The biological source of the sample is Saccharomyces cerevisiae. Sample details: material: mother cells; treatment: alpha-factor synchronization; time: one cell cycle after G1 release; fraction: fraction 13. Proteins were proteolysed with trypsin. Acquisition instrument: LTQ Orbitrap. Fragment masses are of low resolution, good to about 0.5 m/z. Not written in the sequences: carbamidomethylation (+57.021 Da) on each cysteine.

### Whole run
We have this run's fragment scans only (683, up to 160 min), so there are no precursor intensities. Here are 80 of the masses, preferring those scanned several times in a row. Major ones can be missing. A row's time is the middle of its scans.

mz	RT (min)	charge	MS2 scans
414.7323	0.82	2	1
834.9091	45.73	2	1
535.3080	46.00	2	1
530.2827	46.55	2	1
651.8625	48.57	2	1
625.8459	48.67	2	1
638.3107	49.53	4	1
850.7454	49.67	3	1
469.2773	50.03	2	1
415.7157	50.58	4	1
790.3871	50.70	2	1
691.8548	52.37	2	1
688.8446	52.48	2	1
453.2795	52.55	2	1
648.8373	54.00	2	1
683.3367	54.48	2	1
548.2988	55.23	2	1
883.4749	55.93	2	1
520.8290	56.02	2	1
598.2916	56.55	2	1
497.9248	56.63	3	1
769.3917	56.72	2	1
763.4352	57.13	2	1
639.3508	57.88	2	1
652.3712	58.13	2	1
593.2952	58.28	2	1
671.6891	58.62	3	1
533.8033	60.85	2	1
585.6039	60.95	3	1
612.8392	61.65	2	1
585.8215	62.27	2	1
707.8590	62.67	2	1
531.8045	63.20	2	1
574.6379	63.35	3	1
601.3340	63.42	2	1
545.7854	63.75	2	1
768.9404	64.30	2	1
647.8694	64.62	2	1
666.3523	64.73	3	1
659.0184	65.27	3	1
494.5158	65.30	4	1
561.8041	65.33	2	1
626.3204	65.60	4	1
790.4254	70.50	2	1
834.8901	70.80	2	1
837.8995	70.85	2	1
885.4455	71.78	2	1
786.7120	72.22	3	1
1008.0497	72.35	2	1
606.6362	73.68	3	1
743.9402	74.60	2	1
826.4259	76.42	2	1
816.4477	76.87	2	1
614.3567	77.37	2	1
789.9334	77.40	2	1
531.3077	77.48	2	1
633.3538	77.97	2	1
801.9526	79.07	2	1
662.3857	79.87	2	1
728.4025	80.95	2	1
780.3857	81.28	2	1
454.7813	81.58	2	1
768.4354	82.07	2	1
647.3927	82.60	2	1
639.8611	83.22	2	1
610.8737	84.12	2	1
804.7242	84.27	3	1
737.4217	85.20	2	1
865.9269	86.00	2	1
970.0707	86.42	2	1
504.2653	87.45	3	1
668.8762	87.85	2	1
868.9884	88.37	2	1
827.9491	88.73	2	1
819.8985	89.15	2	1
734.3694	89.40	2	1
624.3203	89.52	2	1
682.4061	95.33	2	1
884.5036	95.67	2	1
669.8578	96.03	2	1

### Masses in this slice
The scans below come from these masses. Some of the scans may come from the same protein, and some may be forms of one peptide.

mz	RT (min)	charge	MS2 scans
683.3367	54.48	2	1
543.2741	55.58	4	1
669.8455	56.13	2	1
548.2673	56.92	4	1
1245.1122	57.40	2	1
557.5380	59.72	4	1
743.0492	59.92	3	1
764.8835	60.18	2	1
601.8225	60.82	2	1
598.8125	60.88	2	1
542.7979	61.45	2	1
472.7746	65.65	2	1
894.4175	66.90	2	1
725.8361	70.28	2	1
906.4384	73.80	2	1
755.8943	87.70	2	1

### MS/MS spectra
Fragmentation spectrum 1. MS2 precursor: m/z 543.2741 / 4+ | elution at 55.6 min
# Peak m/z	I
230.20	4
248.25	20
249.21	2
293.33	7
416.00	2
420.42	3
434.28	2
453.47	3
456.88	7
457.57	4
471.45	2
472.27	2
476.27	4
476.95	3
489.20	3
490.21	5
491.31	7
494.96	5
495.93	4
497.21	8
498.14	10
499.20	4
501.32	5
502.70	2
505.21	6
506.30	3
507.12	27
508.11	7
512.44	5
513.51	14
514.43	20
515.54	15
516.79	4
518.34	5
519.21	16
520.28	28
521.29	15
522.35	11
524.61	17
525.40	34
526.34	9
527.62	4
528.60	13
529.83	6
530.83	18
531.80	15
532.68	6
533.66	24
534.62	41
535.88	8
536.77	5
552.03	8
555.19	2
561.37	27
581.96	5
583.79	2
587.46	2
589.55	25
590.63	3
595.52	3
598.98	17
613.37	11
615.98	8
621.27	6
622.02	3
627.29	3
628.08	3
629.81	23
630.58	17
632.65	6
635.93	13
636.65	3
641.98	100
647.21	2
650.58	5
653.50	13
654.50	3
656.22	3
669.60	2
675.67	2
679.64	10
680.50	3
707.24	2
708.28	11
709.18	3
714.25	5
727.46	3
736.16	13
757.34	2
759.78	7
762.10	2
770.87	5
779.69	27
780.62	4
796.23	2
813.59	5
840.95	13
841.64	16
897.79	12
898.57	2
Annotation: 248.25 is y2; 490.21 is y4; 653.50 is y5; 525.40 is y8++; 736.16 is y12++; 779.69 is y13++; 613.37 is b5; 757.34 is b7; 561.37 is b10++; 629.81 is b11++; 679.64 is b12++; 840.95 is b14++; 897.79 is b15++; 641.98 is b16+++; 497.21 is b4-NH3; 654.50 is y5 iso1
Interpretation: LRDEVSGNHLHVCYIETK
How sure: firm, 99%
Protein: Transposon Ty1-GR3 Gag-Pol polyprotein (TY1B-GR3, Q12316) (or a close relative)

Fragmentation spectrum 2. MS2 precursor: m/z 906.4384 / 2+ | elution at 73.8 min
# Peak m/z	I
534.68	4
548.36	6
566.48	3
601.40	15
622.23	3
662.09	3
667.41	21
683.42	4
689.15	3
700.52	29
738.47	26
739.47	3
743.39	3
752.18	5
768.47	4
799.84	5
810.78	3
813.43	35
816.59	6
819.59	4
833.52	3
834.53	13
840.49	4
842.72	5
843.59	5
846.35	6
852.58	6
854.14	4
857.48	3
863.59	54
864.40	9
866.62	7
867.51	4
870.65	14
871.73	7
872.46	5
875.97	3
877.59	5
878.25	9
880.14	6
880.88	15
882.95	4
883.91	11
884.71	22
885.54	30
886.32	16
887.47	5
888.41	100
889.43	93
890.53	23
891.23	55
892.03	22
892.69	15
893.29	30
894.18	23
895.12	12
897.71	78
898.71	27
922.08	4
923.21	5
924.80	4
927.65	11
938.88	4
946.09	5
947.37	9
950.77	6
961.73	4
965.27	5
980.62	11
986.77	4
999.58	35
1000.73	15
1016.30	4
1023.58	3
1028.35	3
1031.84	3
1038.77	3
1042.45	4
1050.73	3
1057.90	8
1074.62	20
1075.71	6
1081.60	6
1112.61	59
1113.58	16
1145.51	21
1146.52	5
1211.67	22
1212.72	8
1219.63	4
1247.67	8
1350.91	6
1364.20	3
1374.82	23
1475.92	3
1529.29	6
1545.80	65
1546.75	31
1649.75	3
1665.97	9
Annotation: 566.48 is y4; 667.41 is y5; 738.47 is y6; 885.54 is y7; 999.58 is y8; 1112.61 is y9; 1211.67 is y10; 1374.82 is y11; 1545.80 is y13; 601.40 is b5; 700.52 is b6; 813.43 is b7; 927.65 is b8; 1074.62 is b9; 1145.51 is b10; 1665.97 is b14; 683.42 is b6-NH3; 897.71 is precursor-H2O++; 739.47 is y6 iso1; 1000.73 is y8 iso1; 1075.71 is b9 iso1; 1113.58 is y9 iso1; 1146.52 is b10 iso1; 1212.72 is y10 iso1; 1546.75 is y13 iso1
Interpretation: HEGNYVLNFATQQYK
How sure: firm, 99%
Protein: Ceramide synthase LAG1 (LAG1, P38703)

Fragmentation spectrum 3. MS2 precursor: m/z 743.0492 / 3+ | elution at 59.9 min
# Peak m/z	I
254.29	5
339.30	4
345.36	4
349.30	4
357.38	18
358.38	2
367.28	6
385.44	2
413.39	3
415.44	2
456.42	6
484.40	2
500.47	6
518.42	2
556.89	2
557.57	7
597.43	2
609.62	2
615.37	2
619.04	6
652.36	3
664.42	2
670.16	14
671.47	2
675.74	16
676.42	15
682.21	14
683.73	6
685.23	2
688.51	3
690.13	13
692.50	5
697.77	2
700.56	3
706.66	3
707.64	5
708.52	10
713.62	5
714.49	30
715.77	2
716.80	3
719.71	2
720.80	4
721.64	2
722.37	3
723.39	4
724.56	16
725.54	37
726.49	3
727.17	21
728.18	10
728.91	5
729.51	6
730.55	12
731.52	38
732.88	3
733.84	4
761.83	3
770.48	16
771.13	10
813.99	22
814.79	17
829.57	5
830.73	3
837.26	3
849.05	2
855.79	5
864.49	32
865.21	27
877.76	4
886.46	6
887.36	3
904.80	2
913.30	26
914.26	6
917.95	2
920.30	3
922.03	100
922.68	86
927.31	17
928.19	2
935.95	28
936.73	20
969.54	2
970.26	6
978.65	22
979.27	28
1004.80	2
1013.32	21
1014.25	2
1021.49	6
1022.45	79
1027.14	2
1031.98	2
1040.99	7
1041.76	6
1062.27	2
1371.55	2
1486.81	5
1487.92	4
Annotation: 619.04 is y11++; 727.17 is y13++; 770.48 is y14++; 813.99 is y15++; 864.49 is y16++; 922.03 is y17++; 978.65 is y18++; 1022.45 is y19++; 367.28 is b4-H2O; 670.16 is b7-H2O; 913.30 is y17-H2O++ or y17-NH3++
Interpretation: SPSIDTSSSESNSLHHVVPIK(+6)
How sure: firm, 99%
Protein: Transposon Ty1-GR3 Gag-Pol polyprotein (TY1B-GR3, Q12316) (or a close relative)

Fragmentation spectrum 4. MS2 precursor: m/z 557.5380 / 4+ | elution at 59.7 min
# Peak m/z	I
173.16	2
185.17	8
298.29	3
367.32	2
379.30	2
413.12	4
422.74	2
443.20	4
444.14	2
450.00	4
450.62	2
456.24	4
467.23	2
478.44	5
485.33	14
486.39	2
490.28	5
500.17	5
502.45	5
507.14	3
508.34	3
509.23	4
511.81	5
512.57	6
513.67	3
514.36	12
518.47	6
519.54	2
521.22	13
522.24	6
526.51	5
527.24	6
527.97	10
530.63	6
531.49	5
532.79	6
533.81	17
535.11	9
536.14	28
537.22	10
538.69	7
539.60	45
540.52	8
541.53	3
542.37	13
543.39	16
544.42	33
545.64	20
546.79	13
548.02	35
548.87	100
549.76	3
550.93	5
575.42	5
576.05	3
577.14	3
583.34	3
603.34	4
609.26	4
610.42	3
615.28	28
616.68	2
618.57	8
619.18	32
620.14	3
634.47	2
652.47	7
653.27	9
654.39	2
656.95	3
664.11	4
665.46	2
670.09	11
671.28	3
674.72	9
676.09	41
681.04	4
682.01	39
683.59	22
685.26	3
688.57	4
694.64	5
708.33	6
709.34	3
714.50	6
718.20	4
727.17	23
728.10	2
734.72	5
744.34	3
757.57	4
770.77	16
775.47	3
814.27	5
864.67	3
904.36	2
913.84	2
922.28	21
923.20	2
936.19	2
The same neutral mass as scan 3, in a different charge state and at about the same time. Recurring here: that scan's y11++, y13++, y14++ and y17++.
Annotation: 619.18 is y11++; 683.59 is y12++; 727.17 is y13++; 485.33 is y13+++; 770.77 is y14++; 514.36 is y14+++; 922.28 is y17++; 615.28 is y17+++; 682.01 is y19+++; 185.17 is b2; 500.17 is b5; 775.47 is b8; 539.60 is b11++; 544.42 is y5-NH3; 543.39 is y5-H2O or y15+++
Interpretation: SPSIDTSSSESNSLHHVVPIK(+6)
How sure: firm, 99%
Protein: Transposon Ty1-GR3 Gag-Pol polyprotein (TY1B-GR3, Q12316) (or a close relative)

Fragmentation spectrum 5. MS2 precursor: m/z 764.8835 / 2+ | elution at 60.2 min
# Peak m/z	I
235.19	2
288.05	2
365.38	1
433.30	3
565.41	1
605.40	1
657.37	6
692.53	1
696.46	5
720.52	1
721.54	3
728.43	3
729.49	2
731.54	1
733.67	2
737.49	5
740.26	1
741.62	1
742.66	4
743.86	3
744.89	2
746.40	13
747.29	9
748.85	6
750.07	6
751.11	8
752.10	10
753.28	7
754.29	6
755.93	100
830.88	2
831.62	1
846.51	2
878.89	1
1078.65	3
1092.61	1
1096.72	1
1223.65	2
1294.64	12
Annotation: 433.30 is y5; 1223.65 is y12; 1294.64 is y13; 696.46 is y14++; 235.19 is b2; 1078.65 is b10-H2O; 755.93 is precursor-H2O++
Interpretation: HPAMFVIQGDAGTGK
How sure: firm, 99%
Protein: Uncharacterized protein YPL245W (YPL245W, Q12179)

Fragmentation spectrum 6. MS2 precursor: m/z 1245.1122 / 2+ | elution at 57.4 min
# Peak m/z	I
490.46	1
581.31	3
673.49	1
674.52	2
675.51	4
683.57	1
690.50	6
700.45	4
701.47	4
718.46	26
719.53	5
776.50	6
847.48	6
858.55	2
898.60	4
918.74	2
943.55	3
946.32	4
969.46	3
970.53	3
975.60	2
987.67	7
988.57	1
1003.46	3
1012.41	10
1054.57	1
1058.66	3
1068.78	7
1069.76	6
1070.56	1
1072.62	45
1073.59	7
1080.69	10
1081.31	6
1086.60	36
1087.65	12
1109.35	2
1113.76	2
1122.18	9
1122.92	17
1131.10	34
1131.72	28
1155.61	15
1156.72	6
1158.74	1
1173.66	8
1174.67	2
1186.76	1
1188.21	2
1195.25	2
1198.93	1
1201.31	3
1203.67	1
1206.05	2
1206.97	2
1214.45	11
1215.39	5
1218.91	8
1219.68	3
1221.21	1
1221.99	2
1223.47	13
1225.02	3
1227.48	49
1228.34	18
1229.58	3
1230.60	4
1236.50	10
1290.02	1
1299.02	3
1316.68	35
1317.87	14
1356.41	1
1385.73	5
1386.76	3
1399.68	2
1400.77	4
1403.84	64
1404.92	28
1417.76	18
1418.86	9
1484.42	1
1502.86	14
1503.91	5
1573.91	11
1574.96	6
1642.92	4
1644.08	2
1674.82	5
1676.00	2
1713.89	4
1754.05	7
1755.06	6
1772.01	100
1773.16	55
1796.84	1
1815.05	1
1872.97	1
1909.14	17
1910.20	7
Annotation: 675.51 is y7; 776.50 is y8; 847.48 is y9; 975.60 is y11; 1072.62 is y12; 1316.68 is y14; 1403.84 is y15; 1502.86 is y16; 1573.91 is y17; 1674.82 is y18; 1772.01 is y19; 1909.14 is y20; 1012.41 is y21++; 1080.69 is y22++; 1131.10 is y23++; 581.31 is b5; 718.46 is b6; 987.67 is b9; 1086.60 is b10; 1173.66 is b11; 1417.76 is b13; 1642.92 is b16; 1713.89 is b17; 1385.73 is y15-H2O; 1754.05 is y19-H2O; 1122.18 is y23-H2O++; 700.45 is b6-H2O; 898.60 is b8-H2O; 969.46 is b9-H2O; 1155.61 is b11-H2O; 1400.77 is b13-NH3; 690.50 is a6; 1058.66 is a10; 1236.50 is precursor-H2O++; 719.53 is b6 iso1; 988.57 is b9 iso1; 1073.59 is y12 iso1; 1087.65 is b10 iso1; 1174.67 is b11 iso1; 1317.87 is y14 iso1; 1404.92 is y15 iso1; 1418.86 is b13 iso1; 1503.91 is y16 iso1; 1574.96 is y17 iso1; 1644.08 is b16 iso1; 1676.00 is y18 iso1; 1773.16 is y19 iso1; 1910.20 is y20 iso1
Interpretation: VETHNHPTAVSPFPGAATGSGGEIR
How sure: firm, 99%
Protein: Phosphoribosylformylglycinamidine synthase (ADE6, P38972)

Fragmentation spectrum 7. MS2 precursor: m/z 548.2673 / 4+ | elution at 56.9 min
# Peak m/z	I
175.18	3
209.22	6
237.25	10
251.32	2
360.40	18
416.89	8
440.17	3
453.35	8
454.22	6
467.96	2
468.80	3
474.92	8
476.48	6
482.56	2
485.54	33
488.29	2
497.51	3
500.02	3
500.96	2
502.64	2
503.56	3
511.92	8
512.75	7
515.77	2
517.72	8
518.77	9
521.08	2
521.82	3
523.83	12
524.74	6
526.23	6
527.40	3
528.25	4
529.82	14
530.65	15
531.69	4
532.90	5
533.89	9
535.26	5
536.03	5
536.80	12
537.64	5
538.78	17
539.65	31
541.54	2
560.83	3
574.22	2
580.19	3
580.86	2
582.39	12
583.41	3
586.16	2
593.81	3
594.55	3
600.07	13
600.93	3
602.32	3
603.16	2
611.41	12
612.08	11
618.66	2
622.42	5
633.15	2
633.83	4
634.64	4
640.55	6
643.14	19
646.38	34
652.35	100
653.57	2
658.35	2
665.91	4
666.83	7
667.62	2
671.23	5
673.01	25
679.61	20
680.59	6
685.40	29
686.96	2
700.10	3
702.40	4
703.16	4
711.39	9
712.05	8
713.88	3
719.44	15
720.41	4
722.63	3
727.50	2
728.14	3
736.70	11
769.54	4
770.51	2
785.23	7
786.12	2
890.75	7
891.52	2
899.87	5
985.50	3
Annotation: 175.18 is y1; 453.35 is y3; 582.39 is y4; 719.44 is y5; 360.40 is y5++; 485.54 is y7++; 643.14 is y10++; 711.39 is y11++; 474.92 is y11+++; 523.83 is y12+++; 652.35 is y16+++; 685.40 is y17+++; 237.25 is b2; 622.42 is b6; 769.54 is b7; 611.41 is b11++; 736.70 is b13++; 673.01 is b17+++; 209.22 is a2; 583.41 is y4 iso1; 720.41 is y5 iso1; 770.51 is b7 iso1
Interpretation: HVGVTQFHSLDHLHEYDR
How sure: firm, 99%
Protein: Ubiquitin carboxyl-terminal hydrolase 2 (UBP2, Q01476)

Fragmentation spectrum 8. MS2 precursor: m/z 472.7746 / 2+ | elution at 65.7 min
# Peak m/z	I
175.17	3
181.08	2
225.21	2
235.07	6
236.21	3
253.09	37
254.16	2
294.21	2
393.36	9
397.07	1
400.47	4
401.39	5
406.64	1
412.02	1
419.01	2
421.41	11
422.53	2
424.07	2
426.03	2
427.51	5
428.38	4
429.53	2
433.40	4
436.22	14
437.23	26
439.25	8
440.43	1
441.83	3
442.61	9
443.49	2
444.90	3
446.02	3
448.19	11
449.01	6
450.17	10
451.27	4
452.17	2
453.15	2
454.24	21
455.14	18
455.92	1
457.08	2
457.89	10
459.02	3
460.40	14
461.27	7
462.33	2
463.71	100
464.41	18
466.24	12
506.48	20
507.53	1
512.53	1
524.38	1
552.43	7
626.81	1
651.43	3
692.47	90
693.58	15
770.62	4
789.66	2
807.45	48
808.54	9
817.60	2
Annotation: 181.08 is y1; 393.36 is y3; 506.48 is y4; 692.47 is y5; 807.45 is y6; 253.09 is b2; 439.25 is b3; 552.43 is b4; 651.43 is b5; 235.07 is b2-H2O; 421.41 is b3-H2O; 463.71 is precursor-H2O++; 422.53 is b3-H2O iso1; 440.43 is b3 iso1; 507.53 is y4 iso1; 693.58 is y5 iso1; 808.54 is y6 iso1
Interpretation: HDWIVLR(+6)
How sure: firm, 99%
Protein: Holocytochrome-c synthase (CYC3, P06182)

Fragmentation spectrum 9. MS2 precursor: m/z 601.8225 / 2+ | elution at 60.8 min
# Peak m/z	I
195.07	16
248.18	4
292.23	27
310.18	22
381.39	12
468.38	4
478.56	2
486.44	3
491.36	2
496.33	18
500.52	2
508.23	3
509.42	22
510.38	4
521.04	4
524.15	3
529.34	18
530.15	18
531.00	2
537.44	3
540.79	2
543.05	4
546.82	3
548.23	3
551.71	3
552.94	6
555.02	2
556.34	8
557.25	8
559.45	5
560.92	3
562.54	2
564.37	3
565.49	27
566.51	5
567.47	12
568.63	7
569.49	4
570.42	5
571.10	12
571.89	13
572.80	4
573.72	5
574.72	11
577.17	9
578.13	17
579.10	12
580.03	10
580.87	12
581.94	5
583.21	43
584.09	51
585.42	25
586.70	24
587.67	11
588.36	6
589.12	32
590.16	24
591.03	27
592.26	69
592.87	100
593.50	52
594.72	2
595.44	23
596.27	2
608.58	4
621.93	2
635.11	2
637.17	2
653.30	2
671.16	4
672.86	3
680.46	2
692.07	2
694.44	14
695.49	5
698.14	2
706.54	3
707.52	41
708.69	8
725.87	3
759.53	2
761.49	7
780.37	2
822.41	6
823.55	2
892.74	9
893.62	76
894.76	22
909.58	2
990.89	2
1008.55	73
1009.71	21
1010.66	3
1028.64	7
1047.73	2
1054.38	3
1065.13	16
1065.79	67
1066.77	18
Annotation: 381.39 is y3; 509.42 is y4; 608.58 is y5; 707.52 is y6; 893.62 is y7; 1008.55 is y8; 1065.79 is y9; 195.07 is b2; 310.18 is b3; 496.33 is b4; 595.44 is b5; 694.44 is b6; 822.41 is b7; 909.58 is b8; 491.36 is y4-H2O; 292.23 is b3-H2O; 468.38 is a4; 592.87 is precursor-H2O++; 510.38 is y4 iso1; 596.27 is b5 iso1; 695.49 is b6 iso1; 708.69 is y6 iso1; 823.55 is b7 iso1; 894.76 is y7 iso1; 1009.71 is y8 iso1; 1066.77 is y9 iso1
Interpretation: HGDWVVQSLR(+6)
How sure: firm, 99%
Protein: Protein SPA2 (SPA2, P23201)

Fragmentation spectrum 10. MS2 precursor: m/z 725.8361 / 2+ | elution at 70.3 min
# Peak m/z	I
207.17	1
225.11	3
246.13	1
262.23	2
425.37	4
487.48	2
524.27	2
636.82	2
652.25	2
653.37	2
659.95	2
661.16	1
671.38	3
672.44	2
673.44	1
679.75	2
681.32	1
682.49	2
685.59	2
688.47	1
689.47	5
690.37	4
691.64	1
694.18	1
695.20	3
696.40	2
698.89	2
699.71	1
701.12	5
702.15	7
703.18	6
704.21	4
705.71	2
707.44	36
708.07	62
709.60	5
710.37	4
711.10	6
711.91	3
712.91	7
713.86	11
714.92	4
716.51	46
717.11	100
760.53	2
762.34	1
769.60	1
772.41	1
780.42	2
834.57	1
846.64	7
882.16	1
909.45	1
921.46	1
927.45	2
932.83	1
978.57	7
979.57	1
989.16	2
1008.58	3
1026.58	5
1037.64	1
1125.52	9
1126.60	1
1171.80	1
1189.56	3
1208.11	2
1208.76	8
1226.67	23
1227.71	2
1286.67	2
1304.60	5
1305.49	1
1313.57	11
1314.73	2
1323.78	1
Annotation: 262.23 is y2; 425.37 is y3; 671.38 is y5; 978.57 is y8; 1125.52 is y9; 1226.67 is y10; 1313.57 is y11; 225.11 is b2; 780.42 is b7; 927.45 is b8; 1026.58 is b9; 1189.56 is b10; 1304.60 is b11; 1208.76 is y10-H2O; 1008.58 is b9-H2O; 1286.67 is b11-H2O; 717.11 is precursor-H2O++; 672.44 is y5 iso1; 979.57 is y8 iso1; 1126.60 is y9 iso1; 1227.71 is y10 iso1; 1305.49 is b11 iso1; 1314.73 is y11 iso1
Interpretation: HSTFGSYFVYDK
How sure: firm, 99%
Protein: Dipeptidyl aminopeptidase B (DAP2, P18962)

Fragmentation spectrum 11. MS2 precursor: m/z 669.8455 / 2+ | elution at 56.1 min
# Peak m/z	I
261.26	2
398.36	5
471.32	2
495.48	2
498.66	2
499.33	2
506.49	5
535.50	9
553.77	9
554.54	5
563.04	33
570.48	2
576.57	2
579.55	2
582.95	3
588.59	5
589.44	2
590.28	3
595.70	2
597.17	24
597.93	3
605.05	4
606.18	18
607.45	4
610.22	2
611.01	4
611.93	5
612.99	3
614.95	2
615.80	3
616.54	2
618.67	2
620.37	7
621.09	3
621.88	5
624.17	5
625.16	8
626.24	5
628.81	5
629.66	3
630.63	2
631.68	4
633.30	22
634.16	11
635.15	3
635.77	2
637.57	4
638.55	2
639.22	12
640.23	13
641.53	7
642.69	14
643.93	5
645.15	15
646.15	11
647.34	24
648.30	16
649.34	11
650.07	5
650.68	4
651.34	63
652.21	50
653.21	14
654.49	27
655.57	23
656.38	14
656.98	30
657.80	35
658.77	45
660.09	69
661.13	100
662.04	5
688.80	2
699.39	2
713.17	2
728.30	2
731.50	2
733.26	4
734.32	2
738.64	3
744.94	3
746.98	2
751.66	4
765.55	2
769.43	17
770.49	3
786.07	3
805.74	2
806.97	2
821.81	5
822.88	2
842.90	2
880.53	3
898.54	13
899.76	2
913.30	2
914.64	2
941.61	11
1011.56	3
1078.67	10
Annotation: 261.26 is y2; 398.36 is y3; 535.50 is y4; 606.18 is y5; 769.43 is y6; 898.54 is y7; 1011.56 is y8; 563.04 is y9++; 570.48 is b5; 941.61 is b8; 1078.67 is b9; 880.53 is y7-H2O; 661.13 is precursor-H2O++; 770.49 is y6 iso1
Interpretation: VDLLEYAHHNK
How sure: firm, 99%
Protein: tRNA threonylcarbamoyladenosine dehydratase 1 (TCD1, P38756)

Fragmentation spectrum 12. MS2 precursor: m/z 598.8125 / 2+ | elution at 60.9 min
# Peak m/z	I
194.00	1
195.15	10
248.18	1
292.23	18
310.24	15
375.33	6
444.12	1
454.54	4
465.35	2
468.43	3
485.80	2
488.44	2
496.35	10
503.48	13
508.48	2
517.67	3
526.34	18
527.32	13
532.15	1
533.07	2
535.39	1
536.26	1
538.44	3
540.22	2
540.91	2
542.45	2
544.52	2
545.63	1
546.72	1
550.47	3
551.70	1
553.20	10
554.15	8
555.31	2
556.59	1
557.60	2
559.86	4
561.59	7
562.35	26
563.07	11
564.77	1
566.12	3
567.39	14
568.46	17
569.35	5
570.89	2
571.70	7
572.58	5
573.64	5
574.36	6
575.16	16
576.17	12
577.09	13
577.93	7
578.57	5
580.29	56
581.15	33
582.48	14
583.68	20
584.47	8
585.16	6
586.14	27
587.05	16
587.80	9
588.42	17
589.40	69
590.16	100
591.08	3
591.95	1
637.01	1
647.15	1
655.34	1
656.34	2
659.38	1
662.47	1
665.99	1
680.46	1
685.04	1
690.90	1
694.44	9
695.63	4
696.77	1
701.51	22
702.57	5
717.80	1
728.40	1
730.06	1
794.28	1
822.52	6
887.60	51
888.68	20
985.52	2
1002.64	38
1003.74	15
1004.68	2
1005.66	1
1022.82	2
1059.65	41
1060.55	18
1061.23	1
Compared with scan 9, the neutral mass is about 6.02 Da lighter. Shared peaks include scan 9's b2, b3, b4, b6 and b7. Shifted by that mass: scan 9's y3 to 375.33, y4 to 503.48, y6 to 701.51, y7 to 887.60, y8 to 1002.64.
Annotation: 375.33 is y3; 503.48 is y4; 701.51 is y6; 887.60 is y7; 1002.64 is y8; 1059.65 is y9; 195.15 is b2; 310.24 is b3; 496.35 is b4; 694.44 is b6; 822.52 is b7; 292.23 is b3-H2O; 468.43 is a4; 567.39 is a5; 590.16 is precursor-H2O++; 695.63 is b6 iso1; 702.57 is y6 iso1; 888.68 is y7 iso1; 1003.74 is y8 iso1; 1060.55 is y9 iso1
Interpretation: HGDWVVQSLR
How sure: firm, 99%
Protein: Protein SPA2 (SPA2, P23201)

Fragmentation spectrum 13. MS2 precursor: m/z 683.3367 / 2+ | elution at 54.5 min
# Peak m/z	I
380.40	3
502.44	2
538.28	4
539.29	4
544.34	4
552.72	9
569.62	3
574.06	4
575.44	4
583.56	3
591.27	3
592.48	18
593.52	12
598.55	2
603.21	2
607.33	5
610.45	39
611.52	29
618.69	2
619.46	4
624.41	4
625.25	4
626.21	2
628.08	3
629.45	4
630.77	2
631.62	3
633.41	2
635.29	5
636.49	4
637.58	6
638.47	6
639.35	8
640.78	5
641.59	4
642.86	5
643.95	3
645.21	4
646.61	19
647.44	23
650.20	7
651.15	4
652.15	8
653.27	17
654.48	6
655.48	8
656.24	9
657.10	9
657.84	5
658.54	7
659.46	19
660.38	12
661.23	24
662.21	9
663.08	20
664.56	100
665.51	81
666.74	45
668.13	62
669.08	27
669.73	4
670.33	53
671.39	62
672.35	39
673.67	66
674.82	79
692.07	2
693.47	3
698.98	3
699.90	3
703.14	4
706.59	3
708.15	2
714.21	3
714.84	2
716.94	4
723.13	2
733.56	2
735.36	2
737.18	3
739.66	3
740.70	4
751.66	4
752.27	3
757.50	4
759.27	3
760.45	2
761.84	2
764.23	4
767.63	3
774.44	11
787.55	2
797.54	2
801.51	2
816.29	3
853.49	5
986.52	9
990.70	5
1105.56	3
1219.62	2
Annotation: 380.40 is y3; 592.48 is y5; 706.59 is y6; 990.70 is y8; 552.72 is y9++; 774.44 is b6; 986.52 is b8; 575.44 is y5-NH3; 674.82 is precursor-H2O++
Interpretation: NFNHFNPDLNK(+6)
How sure: fair, 75%
Protein: RNA end formation protein 2 (REF2, P42073), if the peptide is right

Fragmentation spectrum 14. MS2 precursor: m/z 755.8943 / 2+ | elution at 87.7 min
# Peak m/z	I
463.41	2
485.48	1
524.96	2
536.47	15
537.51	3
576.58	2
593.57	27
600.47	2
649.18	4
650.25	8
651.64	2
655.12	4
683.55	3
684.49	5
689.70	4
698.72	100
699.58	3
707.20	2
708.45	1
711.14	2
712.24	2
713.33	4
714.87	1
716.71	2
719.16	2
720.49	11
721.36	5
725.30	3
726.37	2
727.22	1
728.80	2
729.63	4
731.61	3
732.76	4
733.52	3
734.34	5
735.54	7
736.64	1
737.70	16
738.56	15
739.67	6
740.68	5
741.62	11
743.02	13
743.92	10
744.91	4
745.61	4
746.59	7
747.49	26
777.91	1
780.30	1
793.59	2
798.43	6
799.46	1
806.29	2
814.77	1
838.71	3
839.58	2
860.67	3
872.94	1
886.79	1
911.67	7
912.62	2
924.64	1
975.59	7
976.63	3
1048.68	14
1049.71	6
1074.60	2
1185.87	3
Annotation: 536.47 is y4; 798.43 is y6; 911.67 is y7; 1048.68 is y8; 593.57 is y9++; 650.25 is y10++; 698.72 is y11++; 463.41 is b4; 600.47 is b5; 860.67 is b7; 975.59 is b8; 1074.60 is b9; 537.51 is y4 iso1; 799.46 is y6 iso1; 912.62 is y7 iso1; 976.63 is b8 iso1; 1049.71 is y8 iso1
Interpretation: DPIHHLFDVYVR
How sure: firm, 99%
Protein: Arginine--tRNA ligase, cytoplasmic (YDR341C, Q05506)

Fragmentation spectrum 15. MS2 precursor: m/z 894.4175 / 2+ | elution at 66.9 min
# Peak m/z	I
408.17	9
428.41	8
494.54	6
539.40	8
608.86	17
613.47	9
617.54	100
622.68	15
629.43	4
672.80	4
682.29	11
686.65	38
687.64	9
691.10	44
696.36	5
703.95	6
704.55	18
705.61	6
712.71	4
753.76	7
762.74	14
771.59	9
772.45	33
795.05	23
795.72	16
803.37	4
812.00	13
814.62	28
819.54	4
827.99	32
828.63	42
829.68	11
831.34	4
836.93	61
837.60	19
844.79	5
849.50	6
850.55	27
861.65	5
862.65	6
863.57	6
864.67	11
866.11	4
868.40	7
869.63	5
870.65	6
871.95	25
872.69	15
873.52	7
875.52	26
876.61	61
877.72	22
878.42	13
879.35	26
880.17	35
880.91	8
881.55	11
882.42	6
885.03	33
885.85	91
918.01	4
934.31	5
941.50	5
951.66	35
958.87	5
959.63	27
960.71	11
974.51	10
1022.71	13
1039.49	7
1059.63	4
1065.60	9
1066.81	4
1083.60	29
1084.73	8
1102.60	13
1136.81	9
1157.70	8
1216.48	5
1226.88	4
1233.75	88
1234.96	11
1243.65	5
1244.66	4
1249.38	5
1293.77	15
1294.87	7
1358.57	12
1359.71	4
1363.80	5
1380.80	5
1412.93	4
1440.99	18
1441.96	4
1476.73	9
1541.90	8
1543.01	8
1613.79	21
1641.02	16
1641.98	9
Annotation: 539.40 is y4; 686.65 is y5; 814.62 is y6; 951.66 is y7; 1022.71 is y8; 1136.81 is y9; 1233.75 is y10; 617.54 is y10++; 1380.80 is y11; 691.10 is y11++; 772.45 is y12++; 836.93 is y13++; 408.17 is b3; 837.60 is b7; 974.51 is b8; 1102.60 is b9; 1476.73 is b12; 1613.79 is b13; 819.54 is b7-H2O; 885.85 is precursor-H2O++; 687.64 is y5 iso1
Interpretation: DEYFPNAHQFNIHR
How sure: firm, 99%
Protein: Lanosterol 14-alpha demethylase CYP51 (ERG11, P10614)

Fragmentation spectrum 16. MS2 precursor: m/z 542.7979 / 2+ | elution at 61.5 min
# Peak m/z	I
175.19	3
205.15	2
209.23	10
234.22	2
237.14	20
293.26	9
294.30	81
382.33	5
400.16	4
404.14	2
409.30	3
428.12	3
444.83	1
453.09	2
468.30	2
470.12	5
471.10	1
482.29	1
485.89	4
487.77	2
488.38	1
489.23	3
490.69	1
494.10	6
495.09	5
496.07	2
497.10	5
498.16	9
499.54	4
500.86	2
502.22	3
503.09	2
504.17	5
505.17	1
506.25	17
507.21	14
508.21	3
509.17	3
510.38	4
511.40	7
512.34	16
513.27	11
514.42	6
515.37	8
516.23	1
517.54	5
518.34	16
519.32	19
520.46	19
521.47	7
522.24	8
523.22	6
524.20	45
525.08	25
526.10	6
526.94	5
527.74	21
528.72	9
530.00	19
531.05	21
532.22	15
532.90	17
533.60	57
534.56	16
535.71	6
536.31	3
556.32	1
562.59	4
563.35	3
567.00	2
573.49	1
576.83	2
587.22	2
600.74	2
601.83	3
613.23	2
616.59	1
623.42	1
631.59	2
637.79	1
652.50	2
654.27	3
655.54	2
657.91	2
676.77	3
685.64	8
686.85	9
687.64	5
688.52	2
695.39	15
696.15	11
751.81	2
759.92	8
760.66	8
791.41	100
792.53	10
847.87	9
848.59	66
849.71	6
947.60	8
Annotation: 294.30 is y2; 409.30 is y3; 522.24 is y4; 848.59 is y6; 947.60 is y7; 237.14 is b2; 400.16 is b3; 791.41 is b6; 382.33 is b3-H2O; 209.23 is a2; 533.60 is precursor-H2O++; 792.53 is b6 iso1; 849.71 is y6 iso1
Interpretation: HVYYIDLR(+6)
How sure: firm, 99%
Protein: Dipeptidyl aminopeptidase B (DAP2, P18962)

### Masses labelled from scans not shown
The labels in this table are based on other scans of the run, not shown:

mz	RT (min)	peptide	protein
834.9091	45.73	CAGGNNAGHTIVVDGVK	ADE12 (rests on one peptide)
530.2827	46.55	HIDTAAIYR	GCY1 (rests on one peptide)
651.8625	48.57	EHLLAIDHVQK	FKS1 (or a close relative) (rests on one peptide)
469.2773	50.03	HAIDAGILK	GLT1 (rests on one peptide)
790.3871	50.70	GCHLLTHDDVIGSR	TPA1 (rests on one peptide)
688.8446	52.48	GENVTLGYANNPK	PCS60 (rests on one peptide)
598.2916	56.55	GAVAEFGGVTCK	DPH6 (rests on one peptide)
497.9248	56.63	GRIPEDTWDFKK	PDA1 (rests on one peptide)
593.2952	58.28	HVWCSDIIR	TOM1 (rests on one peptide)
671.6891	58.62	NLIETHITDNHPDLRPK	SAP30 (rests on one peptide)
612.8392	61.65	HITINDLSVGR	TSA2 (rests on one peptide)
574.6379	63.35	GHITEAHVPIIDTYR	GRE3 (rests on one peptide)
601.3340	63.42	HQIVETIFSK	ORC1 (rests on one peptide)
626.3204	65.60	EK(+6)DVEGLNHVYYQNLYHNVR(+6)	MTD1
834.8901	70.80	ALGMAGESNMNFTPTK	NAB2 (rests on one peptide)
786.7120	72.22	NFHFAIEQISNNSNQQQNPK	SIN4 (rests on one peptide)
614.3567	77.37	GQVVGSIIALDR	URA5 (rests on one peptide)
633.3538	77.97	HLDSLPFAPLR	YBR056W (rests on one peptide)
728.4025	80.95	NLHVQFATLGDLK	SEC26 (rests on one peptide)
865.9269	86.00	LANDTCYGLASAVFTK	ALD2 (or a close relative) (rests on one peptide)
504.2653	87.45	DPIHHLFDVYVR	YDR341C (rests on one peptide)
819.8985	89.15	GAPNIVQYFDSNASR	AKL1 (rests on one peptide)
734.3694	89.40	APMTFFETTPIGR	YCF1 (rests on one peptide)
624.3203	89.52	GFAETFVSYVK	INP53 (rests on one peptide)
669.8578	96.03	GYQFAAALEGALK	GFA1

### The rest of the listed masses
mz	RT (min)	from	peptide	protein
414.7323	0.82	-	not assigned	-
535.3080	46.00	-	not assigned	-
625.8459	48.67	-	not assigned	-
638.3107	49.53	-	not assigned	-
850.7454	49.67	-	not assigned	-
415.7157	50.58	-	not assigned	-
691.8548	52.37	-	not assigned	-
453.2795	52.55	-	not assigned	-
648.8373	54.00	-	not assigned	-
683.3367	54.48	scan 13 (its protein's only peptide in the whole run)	NFNHFNPDLNK(+6) (uncertain)	REF2, if the peptide is right (rests on one peptide)
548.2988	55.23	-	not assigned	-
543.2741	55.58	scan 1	LRDEVSGNHLHVCYIETK	TY1B-GR3 (or a close relative)
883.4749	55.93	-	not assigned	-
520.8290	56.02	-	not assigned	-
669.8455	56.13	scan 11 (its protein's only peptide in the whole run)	VDLLEYAHHNK	TCD1 (rests on one peptide)
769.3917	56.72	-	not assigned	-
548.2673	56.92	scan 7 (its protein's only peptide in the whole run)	HVGVTQFHSLDHLHEYDR	UBP2 (rests on one peptide)
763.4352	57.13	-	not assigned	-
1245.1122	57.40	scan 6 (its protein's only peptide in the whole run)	VETHNHPTAVSPFPGAATGSGGEIR	ADE6 (rests on one peptide)
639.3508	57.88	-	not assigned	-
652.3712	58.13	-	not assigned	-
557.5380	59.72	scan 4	SPSIDTSSSESNSLHHVVPIK(+6)	TY1B-GR3 (or a close relative)
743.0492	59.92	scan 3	SPSIDTSSSESNSLHHVVPIK(+6)	TY1B-GR3 (or a close relative)
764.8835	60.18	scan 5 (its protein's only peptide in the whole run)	HPAMFVIQGDAGTGK	YPL245W (rests on one peptide)
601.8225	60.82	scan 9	HGDWVVQSLR(+6)	SPA2
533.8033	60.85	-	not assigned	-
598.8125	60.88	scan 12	HGDWVVQSLR	SPA2
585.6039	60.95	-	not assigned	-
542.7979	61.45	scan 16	HVYYIDLR(+6)	DAP2
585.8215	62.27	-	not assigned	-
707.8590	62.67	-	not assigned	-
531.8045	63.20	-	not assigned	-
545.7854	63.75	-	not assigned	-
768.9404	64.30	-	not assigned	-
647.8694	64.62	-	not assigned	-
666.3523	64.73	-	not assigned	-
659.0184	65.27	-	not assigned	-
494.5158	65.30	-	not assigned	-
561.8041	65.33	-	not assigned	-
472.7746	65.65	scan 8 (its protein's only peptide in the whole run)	HDWIVLR(+6)	CYC3 (rests on one peptide)
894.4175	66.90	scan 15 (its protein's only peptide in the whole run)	DEYFPNAHQFNIHR	ERG11 (rests on one peptide)
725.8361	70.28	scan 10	HSTFGSYFVYDK	DAP2
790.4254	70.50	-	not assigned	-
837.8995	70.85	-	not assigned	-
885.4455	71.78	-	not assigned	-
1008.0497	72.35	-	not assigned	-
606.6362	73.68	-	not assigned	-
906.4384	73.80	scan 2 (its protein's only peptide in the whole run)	HEGNYVLNFATQQYK	LAG1 (rests on one peptide)
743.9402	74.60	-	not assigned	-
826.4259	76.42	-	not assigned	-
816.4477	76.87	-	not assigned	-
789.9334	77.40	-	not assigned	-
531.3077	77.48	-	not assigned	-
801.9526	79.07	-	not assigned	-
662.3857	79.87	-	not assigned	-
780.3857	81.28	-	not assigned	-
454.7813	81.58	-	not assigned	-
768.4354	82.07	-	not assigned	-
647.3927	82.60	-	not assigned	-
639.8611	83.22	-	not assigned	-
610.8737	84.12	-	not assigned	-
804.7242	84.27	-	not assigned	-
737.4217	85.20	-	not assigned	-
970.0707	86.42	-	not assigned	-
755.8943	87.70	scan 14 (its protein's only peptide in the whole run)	DPIHHLFDVYVR	YDR341C (rests on one peptide)
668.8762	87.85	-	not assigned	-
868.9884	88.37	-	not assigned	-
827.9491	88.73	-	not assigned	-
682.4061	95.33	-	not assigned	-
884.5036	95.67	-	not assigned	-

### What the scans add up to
- Scans 1, 3 and 4: 2 peptides of Transposon Ty1-GR3 Gag-Pol polyprotein (TY1B-GR3, Q12316). These scans cover residues 1093-1113 and 1713-1730 of its 1755 residues. Each could also come from a close relative.
- Scans 10 and 16: 2 peptides of Dipeptidyl aminopeptidase B (DAP2, P18962). These scans cover residues 166-177 and 462-469 of its 818 residues.